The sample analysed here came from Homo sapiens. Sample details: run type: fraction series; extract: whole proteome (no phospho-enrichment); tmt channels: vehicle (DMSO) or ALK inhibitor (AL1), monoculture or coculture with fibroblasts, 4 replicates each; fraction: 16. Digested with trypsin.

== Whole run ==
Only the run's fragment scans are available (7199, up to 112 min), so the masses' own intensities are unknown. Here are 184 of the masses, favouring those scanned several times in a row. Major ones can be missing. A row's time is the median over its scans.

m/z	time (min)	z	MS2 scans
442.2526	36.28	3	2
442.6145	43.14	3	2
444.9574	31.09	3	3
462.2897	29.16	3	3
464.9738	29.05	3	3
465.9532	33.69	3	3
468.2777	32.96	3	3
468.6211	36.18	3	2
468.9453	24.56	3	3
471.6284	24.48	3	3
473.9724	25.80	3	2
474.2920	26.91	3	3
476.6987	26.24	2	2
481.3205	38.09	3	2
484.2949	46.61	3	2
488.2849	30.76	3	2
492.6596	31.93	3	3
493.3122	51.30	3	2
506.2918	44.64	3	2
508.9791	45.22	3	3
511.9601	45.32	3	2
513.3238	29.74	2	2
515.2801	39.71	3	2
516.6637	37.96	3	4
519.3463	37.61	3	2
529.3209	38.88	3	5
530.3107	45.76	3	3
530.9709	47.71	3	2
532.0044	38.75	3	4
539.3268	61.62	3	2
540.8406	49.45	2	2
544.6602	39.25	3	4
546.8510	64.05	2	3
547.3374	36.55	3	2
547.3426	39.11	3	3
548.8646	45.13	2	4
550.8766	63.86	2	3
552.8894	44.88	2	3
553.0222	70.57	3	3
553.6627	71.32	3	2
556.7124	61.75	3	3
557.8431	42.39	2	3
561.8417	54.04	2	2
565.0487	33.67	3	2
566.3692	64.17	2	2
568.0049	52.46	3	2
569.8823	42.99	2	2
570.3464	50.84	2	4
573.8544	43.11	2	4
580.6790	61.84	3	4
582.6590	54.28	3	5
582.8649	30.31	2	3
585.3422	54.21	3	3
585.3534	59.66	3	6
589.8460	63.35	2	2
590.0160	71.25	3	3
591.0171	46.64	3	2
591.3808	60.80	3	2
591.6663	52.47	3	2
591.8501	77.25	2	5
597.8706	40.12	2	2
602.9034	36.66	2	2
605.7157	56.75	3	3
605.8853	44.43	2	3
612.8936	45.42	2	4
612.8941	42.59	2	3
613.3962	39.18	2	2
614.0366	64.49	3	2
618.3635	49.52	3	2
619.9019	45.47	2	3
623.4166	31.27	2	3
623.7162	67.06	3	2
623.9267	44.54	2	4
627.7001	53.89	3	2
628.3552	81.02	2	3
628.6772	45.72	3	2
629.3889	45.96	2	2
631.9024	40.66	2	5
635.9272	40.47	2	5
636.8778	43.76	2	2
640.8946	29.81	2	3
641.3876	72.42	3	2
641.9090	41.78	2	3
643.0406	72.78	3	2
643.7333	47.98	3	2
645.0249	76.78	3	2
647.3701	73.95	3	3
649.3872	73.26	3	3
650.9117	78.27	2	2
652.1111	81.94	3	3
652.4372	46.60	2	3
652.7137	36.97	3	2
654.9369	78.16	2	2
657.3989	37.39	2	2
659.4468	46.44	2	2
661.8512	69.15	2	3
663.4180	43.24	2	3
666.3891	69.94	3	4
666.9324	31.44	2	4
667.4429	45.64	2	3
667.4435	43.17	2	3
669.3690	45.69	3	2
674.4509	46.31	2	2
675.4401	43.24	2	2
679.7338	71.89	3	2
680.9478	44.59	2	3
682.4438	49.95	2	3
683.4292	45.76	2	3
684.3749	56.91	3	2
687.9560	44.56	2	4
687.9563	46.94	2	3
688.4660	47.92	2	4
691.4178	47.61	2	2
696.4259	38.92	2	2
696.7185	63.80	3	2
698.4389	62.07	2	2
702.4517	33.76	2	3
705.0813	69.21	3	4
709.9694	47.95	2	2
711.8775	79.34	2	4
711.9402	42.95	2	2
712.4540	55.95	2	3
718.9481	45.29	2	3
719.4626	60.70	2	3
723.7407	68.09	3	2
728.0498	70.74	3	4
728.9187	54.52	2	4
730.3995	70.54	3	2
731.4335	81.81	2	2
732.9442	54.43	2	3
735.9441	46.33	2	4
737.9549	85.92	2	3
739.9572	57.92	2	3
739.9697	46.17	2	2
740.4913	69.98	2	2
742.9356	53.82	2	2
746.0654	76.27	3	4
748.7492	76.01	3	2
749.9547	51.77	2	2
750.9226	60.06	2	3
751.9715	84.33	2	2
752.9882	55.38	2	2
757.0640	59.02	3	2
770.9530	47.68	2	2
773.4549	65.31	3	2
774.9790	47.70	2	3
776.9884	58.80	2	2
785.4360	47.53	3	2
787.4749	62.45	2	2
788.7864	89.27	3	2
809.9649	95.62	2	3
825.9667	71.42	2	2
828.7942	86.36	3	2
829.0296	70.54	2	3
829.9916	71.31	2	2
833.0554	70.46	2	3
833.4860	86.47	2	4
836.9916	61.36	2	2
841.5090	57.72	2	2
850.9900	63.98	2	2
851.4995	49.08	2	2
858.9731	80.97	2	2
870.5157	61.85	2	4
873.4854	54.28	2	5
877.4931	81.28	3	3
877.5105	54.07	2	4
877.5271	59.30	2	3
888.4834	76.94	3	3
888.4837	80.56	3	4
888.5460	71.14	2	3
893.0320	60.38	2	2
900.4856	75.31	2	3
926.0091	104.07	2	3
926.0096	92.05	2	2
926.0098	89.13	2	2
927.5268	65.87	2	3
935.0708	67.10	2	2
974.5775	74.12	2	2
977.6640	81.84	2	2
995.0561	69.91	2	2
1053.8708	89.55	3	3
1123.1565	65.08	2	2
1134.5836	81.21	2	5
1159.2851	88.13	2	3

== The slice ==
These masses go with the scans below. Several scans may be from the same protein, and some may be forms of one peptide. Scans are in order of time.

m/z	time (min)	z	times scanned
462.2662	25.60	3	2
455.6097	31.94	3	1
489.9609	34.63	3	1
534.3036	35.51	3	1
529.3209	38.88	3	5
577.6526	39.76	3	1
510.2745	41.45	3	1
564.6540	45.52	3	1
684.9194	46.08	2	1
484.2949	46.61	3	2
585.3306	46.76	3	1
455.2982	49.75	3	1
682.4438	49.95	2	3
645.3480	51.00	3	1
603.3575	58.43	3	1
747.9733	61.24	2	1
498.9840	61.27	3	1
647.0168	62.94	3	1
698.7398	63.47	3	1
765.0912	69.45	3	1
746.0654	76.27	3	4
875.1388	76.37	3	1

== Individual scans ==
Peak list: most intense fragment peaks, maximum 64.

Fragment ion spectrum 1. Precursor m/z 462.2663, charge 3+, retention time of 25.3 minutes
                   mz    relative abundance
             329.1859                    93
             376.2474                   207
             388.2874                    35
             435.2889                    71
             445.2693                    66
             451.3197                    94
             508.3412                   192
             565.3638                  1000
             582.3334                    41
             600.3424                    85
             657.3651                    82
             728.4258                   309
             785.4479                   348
Sequences that fit: {"(+304.21)-ASHGYGGK(+304.21)": "99%"}
Assigned peaks:
  329.1859 b4++
  376.2474 b1
  435.2889 a2
  445.2693 b2-H2O
  451.3197 y1
  508.3412 y2
  565.3638 y3
  582.3334 b3-H2O
  600.3424 b3
  657.3651 b4
  728.4258 y4
  785.4479 y5

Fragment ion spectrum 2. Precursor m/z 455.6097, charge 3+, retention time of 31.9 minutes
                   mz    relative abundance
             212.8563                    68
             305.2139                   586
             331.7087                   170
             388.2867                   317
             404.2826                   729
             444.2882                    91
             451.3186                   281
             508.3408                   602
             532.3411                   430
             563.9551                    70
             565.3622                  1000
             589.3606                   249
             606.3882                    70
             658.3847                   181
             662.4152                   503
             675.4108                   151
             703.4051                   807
Sequences that fit: {"(+304.21)-VQGNPGGK(+304.21)": "99%"}
Assigned peaks:
  305.2139 tag ion
  331.7087 y4++
  404.2826 b1
  451.3186 y1
  508.3408 y2
  532.3411 b2
  565.3622 y3
  589.3606 b3
  662.4152 y4
  675.4108 a4
  703.4051 b4

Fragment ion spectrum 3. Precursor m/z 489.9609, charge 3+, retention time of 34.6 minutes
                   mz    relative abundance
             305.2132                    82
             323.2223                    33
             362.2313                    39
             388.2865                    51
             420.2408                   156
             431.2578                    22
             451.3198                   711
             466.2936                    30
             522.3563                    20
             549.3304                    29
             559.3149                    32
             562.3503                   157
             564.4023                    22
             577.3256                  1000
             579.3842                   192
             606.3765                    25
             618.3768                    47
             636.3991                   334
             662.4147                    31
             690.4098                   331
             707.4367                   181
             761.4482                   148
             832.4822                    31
Sequences that fit: {"(+304.21)-GSQLAAGQK(+304.21)": "90%"}
Assigned peaks:
  305.2132 tag ion
  362.2313 b1
  431.2578 b2-H2O
  451.3198 y1
  549.3304 a3
  559.3149 b3-H2O
  562.3503 y2-NH3
  577.3256 b3
  636.3991 y3
  662.4147 a4
  690.4098 b4
  707.4367 y4
  761.4482 b5
  832.4822 b6

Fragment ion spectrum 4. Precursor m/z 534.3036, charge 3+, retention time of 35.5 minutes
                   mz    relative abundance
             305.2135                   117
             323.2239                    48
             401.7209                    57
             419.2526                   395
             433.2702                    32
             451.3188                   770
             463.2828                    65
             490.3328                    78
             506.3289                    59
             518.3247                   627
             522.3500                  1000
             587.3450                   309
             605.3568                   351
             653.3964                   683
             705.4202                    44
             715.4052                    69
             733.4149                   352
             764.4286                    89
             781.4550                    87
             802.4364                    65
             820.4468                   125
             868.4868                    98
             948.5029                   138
Sequences that fit: {"(+304.21)-NVSQSQMAK(+304.21)": "99%"}
Assigned peaks:
  305.2135 tag ion
  419.2526 b1
  451.3188 y1
  490.3328 a2
  518.3247 b2
  587.3450 b3-H2O
  605.3568 b3
  653.3964 y3
  705.4202 a4
  715.4052 b4-H2O
  733.4149 b4
  764.4286 y4-NH3
  781.4550 y4
  802.4364 b5-H2O
  820.4468 b5
  868.4868 y5
  948.5029 b6

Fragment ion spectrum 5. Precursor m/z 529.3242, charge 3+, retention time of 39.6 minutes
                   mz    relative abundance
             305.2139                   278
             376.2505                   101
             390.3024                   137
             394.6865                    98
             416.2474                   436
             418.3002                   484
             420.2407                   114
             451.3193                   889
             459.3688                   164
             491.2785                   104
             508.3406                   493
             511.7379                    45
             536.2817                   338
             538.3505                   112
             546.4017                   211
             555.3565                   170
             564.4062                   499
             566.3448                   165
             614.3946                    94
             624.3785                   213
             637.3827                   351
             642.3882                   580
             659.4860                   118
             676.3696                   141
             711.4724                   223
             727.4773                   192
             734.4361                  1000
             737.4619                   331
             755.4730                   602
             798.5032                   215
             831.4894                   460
Sequences that fit: {"(+304.21)-IHSLPPEGK(+304.21)": "99%"}
Assigned peaks:
  305.2139 tag ion
  390.3024 a1
  416.2474 y5++
  418.3002 b1
  451.3193 y1
  508.3406 y2
  555.3565 b2
  614.3946 a3
  624.3785 b3-H2O
  637.3827 y3
  642.3882 b3
  727.4773 a4
  734.4361 y4
  737.4619 b4-H2O
  755.4730 b4
  831.4894 y5

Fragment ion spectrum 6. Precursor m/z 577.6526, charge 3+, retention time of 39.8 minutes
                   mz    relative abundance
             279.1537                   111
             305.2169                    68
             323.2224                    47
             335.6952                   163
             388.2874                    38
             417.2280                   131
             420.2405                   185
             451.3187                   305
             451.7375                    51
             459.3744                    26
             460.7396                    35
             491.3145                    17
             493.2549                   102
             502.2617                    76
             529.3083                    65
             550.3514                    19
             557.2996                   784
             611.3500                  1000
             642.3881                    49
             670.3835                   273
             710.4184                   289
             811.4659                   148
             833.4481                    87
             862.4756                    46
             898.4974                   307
Sequences that fit: {"(+304.21)-DHLYSTVC(+57.02)K(+304.21)": "99%"}
Assigned peaks:
  279.1537 b2++
  335.6952 b3++
  417.2280 b4++
  420.2405 b1
  451.3187 y1
  451.7375 b5-H2O++
  460.7396 b5++
  502.2617 b6-H2O++
  529.3083 a2
  557.2996 b2
  611.3500 y2
  642.3881 a3
  670.3835 b3
  710.4184 y3
  811.4659 y4
  833.4481 b4
  898.4974 y5

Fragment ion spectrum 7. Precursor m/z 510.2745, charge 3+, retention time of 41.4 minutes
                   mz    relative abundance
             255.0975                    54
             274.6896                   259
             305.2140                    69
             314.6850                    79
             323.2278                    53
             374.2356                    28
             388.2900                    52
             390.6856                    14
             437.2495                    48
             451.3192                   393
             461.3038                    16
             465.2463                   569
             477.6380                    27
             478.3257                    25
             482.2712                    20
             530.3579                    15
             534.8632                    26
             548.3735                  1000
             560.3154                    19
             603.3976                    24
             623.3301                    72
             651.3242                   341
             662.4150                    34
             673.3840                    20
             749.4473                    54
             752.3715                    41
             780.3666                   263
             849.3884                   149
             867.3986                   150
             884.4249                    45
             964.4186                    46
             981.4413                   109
Sequences that fit: {"(+304.21)-C(+57.02)WESNPK(+304.21)": "99%"}
Assigned peaks:
  274.6896 y2++
  305.2140 tag ion
  437.2495 a1
  451.3192 y1
  465.2463 b1
  530.3579 y2-H2O
  548.3735 y2
  623.3301 a2
  651.3242 b2
  662.4150 y3
  749.4473 y4
  752.3715 a3
  780.3666 b3
  849.3884 b4-H2O
  867.3986 b4
  964.4186 b5-NH3
  981.4413 b5

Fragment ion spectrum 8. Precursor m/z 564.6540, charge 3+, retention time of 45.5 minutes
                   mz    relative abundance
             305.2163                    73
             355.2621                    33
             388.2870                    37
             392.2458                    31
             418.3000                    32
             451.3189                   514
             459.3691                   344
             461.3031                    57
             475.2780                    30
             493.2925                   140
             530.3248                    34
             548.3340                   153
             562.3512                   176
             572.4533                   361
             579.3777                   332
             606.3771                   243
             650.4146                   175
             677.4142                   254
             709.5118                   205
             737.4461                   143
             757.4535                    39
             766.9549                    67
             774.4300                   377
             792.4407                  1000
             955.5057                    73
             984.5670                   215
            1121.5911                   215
Sequences that fit: {"(+304.21)-STLADYSAQK(+304.21)": "99%"}
Assigned peaks:
  305.2163 tag ion
  392.2458 b1
  451.3189 y1
  475.2780 b2-H2O
  493.2925 b2
  562.3512 y2-NH3
  579.3777 y2
  606.3771 b3
  650.4146 y3
  677.4142 b4
  737.4461 y4
  774.4300 b5-H2O
  792.4407 b5
  955.5057 b6

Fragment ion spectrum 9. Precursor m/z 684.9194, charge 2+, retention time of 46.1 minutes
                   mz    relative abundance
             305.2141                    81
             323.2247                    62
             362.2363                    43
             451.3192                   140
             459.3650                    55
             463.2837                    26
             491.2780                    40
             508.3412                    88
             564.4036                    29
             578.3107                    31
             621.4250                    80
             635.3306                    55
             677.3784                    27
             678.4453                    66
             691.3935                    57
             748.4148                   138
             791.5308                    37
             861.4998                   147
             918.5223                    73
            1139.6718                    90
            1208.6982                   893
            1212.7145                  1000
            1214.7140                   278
Sequences that fit: {"(+304.21)-GESGILGK(+304.21)": "99%"}
Assigned peaks:
  305.2141 tag ion
  362.2363 b1
  451.3192 y1
  463.2837 a2
  491.2780 b2
  508.3412 y2
  578.3107 b3
  621.4250 y3
  635.3306 b4
  748.4148 b5
  791.5308 y5
  861.4998 b6
  918.5223 b7

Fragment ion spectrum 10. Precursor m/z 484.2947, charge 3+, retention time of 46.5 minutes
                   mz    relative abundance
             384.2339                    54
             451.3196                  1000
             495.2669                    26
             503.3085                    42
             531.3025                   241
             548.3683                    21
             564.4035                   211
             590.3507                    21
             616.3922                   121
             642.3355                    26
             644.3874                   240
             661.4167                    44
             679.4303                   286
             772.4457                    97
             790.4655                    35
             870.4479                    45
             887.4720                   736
Sequences that fit: {"GGRIFLQDIK(+304.21)": "99%"}
Assigned peaks:
  384.2339 b4
  451.3196 y1
  503.3085 a5
  531.3025 b5
  564.4035 y2
  616.3922 a6
  644.3874 b6
  661.4167 y3-H2O
  679.4303 y3
  772.4457 b7
  790.4655 y4-NH3
  870.4479 b8-NH3
  887.4720 b8

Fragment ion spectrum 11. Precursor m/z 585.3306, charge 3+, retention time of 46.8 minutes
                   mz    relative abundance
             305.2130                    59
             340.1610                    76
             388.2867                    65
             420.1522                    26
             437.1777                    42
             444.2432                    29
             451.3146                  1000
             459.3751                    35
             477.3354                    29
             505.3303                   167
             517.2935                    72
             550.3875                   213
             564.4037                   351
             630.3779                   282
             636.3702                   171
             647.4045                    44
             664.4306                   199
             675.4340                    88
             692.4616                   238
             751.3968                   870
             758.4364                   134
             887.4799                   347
Sequences that fit: {"(+304.21)-SIMDPNQNVK(+304.21)": "99%"}
Assigned peaks:
  305.2130 tag ion
  340.1610 internal-PNQ
  451.3146 y1
  477.3354 a2
  505.3303 b2
  550.3875 y2
  636.3702 b3
  647.4045 y3-NH3
  664.4306 y3
  751.3968 b4

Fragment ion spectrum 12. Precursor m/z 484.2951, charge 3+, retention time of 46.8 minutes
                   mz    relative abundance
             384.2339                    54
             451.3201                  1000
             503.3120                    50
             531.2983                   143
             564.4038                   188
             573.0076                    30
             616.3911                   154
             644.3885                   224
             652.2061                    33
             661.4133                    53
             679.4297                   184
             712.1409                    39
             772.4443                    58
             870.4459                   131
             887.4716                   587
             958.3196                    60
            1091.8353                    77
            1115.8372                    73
Same precursor as scan 10 and at about the same time. The peaks in common include that scan's b4, b5, b6, b7, b8, y1, y2 and y3.
Sequences that fit: {"GGRIFLQDIK(+304.21)": "99%"}
Assigned peaks:
  384.2339 b4
  451.3201 y1
  531.2983 b5
  564.4038 y2
  616.3911 a6
  644.3885 b6
  661.4133 y3-H2O
  679.4297 y3
  772.4443 b7
  870.4459 b8-NH3
  887.4716 b8

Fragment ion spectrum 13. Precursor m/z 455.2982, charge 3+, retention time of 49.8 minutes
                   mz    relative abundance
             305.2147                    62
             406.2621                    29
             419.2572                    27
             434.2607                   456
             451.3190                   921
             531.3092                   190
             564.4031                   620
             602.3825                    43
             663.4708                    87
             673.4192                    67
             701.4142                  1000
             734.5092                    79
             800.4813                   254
Sequences that fit: {"(+304.21)-EPVAVLK(+304.21)": "99%"}
Assigned peaks:
  305.2147 tag ion
  406.2621 a1
  434.2607 b1
  451.3190 y1
  531.3092 b2
  564.4031 y2
  602.3825 a3
  663.4708 y3
  673.4192 a4
  701.4142 b4
  734.5092 y4
  800.4813 b5

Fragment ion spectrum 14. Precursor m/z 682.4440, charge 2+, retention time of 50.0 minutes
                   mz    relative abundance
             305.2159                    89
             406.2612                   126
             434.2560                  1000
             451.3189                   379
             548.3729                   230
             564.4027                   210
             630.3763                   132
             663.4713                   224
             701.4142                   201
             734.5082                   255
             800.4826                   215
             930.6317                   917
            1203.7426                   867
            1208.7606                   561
The same neutral mass as scan 13, in a different charge state and at about the same time. Recurring here: scan 13's b1, b4, b5, y1, y2, y3 and y4.
Sequences that fit: {"(+304.21)-EPVAVLK(+304.21)": "99%"}
Assigned peaks:
  305.2159 tag ion
  406.2612 a1
  434.2560 b1
  451.3189 y1
  564.4027 y2
  630.3763 b3
  663.4713 y3
  701.4142 b4
  734.5082 y4
  800.4826 b5
  930.6317 y6

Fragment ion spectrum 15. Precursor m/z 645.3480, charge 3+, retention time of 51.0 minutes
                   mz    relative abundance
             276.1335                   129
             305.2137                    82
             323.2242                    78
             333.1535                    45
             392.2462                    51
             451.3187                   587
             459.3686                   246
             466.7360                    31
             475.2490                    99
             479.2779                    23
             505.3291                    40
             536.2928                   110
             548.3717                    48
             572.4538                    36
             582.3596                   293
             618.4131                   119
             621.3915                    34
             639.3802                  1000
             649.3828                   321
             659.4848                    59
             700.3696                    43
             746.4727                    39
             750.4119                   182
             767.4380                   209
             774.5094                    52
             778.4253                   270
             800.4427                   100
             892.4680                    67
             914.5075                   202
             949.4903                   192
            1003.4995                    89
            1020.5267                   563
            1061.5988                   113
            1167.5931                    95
Sequences that fit: {"(+304.21)-SSGIENGAFQGMK(+304.21)": "99%"}
Assigned peaks:
  276.1335 internal-FQ
  305.2137 tag ion
  333.1535 internal-FQG
  392.2462 b1
  451.3187 y1
  479.2779 b2
  582.3596 y2
  621.3915 a4
  639.3802 y3
  649.3828 b4
  750.4119 y4-NH3
  767.4380 y4
  778.4253 b5
  892.4680 b6
  914.5075 y5
  949.4903 b7
  1003.4995 b8-NH3
  1020.5267 b8
  1167.5931 b9

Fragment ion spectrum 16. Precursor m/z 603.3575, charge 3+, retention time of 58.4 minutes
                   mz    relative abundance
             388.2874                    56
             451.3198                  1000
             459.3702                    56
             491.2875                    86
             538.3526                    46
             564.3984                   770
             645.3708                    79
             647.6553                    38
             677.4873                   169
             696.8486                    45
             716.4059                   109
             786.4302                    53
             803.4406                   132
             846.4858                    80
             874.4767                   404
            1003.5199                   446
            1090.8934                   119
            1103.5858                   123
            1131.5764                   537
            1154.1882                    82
Sequences that fit: {"FERLVASAEQLLK(+304.21)": "99%"}
Assigned peaks:
  451.3198 y1
  564.3984 y2
  645.3708 b5
  677.4873 y3
  716.4059 b6
  803.4406 b7
  846.4858 a8
  874.4767 b8
  1003.5199 b9
  1103.5858 a10
  1131.5764 b10

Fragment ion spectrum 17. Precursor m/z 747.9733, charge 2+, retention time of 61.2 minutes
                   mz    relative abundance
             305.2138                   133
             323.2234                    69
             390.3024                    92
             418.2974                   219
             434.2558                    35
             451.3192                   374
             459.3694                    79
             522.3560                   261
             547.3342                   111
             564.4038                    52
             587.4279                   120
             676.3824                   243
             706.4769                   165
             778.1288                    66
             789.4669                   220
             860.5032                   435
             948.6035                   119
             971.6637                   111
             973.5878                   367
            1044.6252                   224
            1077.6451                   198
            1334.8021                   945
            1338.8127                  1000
Sequences that fit: {"(+304.21)-IEELALAK(+304.21)": "90%", "(+304.21)-IEELAIAK(+304.21)": "5%"}
I/L variants: identical fragment masses.
Assigned peaks (top candidate):
  305.2138 tag ion
  390.3024 a1
  418.2974 b1
  451.3192 y1
  522.3560 y2
  547.3342 b2
  676.3824 b3
  706.4769 y4
  789.4669 b4
  860.5032 b5
  948.6035 y6
  973.5878 b6
  1044.6252 b7
  1077.6451 y7

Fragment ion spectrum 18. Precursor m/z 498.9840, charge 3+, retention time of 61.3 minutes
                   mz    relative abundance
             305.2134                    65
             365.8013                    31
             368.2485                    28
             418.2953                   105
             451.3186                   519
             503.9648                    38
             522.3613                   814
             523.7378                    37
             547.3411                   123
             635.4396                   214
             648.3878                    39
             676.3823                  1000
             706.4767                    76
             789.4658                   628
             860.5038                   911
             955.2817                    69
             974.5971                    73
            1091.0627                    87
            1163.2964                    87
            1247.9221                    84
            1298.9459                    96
Same neutral mass as scan 17, in a different charge state and at about the same time. The peaks in common include scan 17's b1, b2, b3, b4, b5, y1, y2 and y4.
Sequences that fit: {"(+304.21)-IEELALAK(+304.21)": "90%", "(+304.21)-IEELAIAK(+304.21)": "5%"}
I/L variants: identical fragment masses.
Assigned peaks (top candidate):
  305.2134 tag ion
  418.2953 b1
  451.3186 y1
  522.3613 y2
  547.3411 b2
  635.4396 y3
  648.3878 a3
  676.3823 b3
  706.4767 y4
  789.4658 b4
  860.5038 b5

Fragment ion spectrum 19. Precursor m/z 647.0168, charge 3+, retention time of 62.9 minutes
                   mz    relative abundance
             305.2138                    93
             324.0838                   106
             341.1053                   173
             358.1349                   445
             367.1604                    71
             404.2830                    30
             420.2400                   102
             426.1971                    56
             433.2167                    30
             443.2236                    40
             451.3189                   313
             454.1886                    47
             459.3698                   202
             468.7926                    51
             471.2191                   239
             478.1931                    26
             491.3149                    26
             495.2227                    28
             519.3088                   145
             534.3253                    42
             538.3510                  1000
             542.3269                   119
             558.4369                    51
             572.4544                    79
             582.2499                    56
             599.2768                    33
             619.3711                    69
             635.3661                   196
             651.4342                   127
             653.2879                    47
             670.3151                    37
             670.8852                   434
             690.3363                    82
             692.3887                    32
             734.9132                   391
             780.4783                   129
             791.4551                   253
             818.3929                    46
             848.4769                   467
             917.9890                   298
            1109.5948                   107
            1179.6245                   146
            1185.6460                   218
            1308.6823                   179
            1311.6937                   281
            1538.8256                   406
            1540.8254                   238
Sequences that fit: {"NENLQAWFREISK(+304.21)": "99%"}
Assigned peaks:
  305.2138 tag ion
  341.1053 b3-NH3
  358.1349 b3
  433.2167 internal-FRE
  443.2236 a4
  451.3189 y1
  454.1886 b4-NH3
  468.7926 y5++
  471.2191 b4
  538.3510 y2
  542.3269 y6++
  582.2499 b5-NH3
  599.2768 b5
  635.3661 y7++
  651.4342 y3
  653.2879 b6-NH3
  670.3151 b6
  670.8852 y8++
  734.9132 y9++
  780.4783 y4
  791.4551 y10++
  848.4769 y11++

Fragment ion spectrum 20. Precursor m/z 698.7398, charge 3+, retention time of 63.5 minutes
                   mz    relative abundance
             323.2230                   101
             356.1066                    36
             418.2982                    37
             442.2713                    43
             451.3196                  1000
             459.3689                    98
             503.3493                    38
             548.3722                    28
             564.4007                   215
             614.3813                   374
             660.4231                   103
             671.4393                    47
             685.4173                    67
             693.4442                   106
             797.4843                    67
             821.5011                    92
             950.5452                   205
Sequences that fit: {"(+304.21)-ELLHFSIEQEIK(+304.21)": "99%"}
Assigned peaks:
  451.3196 y1
  564.4007 y2
  660.4231 b3
  693.4442 y3
  797.4843 b4
  821.5011 y4
  950.5452 y5

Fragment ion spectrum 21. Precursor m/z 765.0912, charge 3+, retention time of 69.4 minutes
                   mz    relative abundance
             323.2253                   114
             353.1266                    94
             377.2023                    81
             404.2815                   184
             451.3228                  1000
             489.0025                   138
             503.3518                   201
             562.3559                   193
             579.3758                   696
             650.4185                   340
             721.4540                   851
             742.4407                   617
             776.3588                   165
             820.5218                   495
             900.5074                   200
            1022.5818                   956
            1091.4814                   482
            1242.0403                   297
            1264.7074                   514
Sequences that fit: {"(+304.21)-VVFAVSDLEEGTYQK(+304.21)": "99%"}
Assigned peaks:
  404.2815 b1
  451.3228 y1
  503.3518 b2
  562.3559 y2-NH3
  579.3758 y2
  650.4185 b3
  721.4540 b4
  742.4407 y3
  820.5218 b5
  900.5074 y5
  1022.5818 b7
  1264.7074 b9

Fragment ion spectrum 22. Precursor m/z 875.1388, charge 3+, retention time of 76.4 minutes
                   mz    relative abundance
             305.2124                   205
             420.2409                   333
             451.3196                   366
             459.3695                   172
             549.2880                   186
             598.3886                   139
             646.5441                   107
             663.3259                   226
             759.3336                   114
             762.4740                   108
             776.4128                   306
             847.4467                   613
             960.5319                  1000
Sequences that fit: {"(+304.21)-DENLALYVENQFREFK(+304.21)": "99%"}
Assigned peaks:
  305.2124 tag ion
  420.2409 b1
  451.3196 y1
  549.2880 b2
  598.3886 y2
  663.3259 b3
  776.4128 b4
  847.4467 b5
  960.5319 b6

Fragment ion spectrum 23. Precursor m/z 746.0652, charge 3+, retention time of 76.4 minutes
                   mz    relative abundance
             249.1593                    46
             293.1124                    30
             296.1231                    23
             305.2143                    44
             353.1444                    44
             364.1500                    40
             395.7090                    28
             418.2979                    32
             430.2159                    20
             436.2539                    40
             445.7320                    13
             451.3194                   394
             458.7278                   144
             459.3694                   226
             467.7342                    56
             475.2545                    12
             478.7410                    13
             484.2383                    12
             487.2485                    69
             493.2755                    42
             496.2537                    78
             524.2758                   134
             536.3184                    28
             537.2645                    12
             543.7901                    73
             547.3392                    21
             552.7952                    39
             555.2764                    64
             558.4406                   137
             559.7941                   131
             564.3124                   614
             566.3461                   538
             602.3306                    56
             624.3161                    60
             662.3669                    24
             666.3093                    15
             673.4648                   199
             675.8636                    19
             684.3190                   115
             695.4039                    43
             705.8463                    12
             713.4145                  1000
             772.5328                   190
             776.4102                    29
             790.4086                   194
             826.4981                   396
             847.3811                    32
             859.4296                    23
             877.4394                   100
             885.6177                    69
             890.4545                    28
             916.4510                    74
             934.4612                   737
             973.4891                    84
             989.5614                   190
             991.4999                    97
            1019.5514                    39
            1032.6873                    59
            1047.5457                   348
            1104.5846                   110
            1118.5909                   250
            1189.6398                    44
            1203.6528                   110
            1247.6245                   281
Sequences that fit: {"(+304.21)-MGAPESGLAEYLFDK(+304.21)": "99%"}
Assigned peaks:
  293.1124 internal-EY
  305.2143 tag ion
  364.1500 internal-AEY
  436.2539 b1
  451.3194 y1
  484.2383 internal-PESGL
  493.2755 b2
  536.3184 a3
  555.2764 internal-PESGLA
  564.3124 b3
  566.3461 y2
  695.4039 y3-H2O
  713.4145 y3
  790.4086 b5
  826.4981 y4
  859.4296 b6-H2O
  877.4394 b6
  916.4510 b7-H2O
  934.4612 b7
  989.5614 y5
  1019.5514 a8
  1047.5457 b8
  1118.5909 b9
  1189.6398 y7
  1247.6245 b10

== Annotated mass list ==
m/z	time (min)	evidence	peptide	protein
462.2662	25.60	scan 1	(+304.21)-ASHGYGGK(+304.21)	CTTN
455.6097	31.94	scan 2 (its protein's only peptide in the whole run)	(+304.21)-VQGNPGGK(+304.21)	LPP (rests on one peptide)
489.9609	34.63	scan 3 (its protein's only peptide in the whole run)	(+304.21)-GSQLAAGQK(+304.21)	TAP2 (rests on one peptide)
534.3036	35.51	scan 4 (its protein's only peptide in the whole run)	(+304.21)-NVSQSQMAK(+304.21)	SRP54 (rests on one peptide)
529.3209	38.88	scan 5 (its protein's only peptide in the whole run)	(+304.21)-IHSLPPEGK(+304.21)	COX8A (rests on one peptide)
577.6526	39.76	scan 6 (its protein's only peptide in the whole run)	(+304.21)-DHLYSTVC(+57.02)K(+304.21)	TGFB1I1 (rests on one peptide)
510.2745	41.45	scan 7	(+304.21)-C(+57.02)WESNPK(+304.21)	HEXB
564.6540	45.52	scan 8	(+304.21)-STLADYSAQK(+304.21)	ACIN1
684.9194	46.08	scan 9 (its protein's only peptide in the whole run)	(+304.21)-GESGILGK(+304.21)	PRPF4 (rests on one peptide)
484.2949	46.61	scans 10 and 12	GGRIFLQDIK(+304.21)	FTH1
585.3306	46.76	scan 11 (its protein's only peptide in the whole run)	(+304.21)-SIMDPNQNVK(+304.21)	RND3 (rests on one peptide)
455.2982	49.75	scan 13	(+304.21)-EPVAVLK(+304.21)	HEXB
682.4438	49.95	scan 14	(+304.21)-EPVAVLK(+304.21)	HEXB
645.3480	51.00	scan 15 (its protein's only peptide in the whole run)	(+304.21)-SSGIENGAFQGMK(+304.21)	DCN (rests on one peptide)
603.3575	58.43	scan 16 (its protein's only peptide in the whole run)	FERLVASAEQLLK(+304.21)	DPP3 (rests on one peptide)
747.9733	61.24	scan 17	(+304.21)-IEELALAK(+304.21)	ACIN1 (or a close relative)
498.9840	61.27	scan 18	(+304.21)-IEELALAK(+304.21)	ACIN1 (or a close relative)
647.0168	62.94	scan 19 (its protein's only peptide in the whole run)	NENLQAWFREISK(+304.21)	WASHC5 (rests on one peptide)
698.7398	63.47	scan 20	(+304.21)-ELLHFSIEQEIK(+304.21)	UACA
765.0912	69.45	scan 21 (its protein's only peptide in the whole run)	(+304.21)-VVFAVSDLEEGTYQK(+304.21)	GDAP2 (rests on one peptide)
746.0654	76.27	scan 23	(+304.21)-MGAPESGLAEYLFDK(+304.21)	FTH1
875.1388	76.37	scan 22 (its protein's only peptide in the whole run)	(+304.21)-DENLALYVENQFREFK(+304.21)	TFRC (rests on one peptide)

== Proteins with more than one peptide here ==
- Scans 7, 13 and 14: 2 peptides of Beta-hexosaminidase subunit beta (HEXB, P07686). These scans cover residues 155-161 and 360-366 of its 556 residues.
- Scans 8, 17 and 18: 2 peptides of Apoptotic chromatin condensation inducer in the nucleus (ACIN1, Q9UKV3). These scans cover residues 507-516 and 533-540 of its 1341 residues. 1 of the peptides could also come from a close relative.
- Scans 10, 12 and 23: 2 peptides of Ferritin heavy chain (FTH1, P02794). These scans cover residues 78-87 and 159-173 of its 183 residues.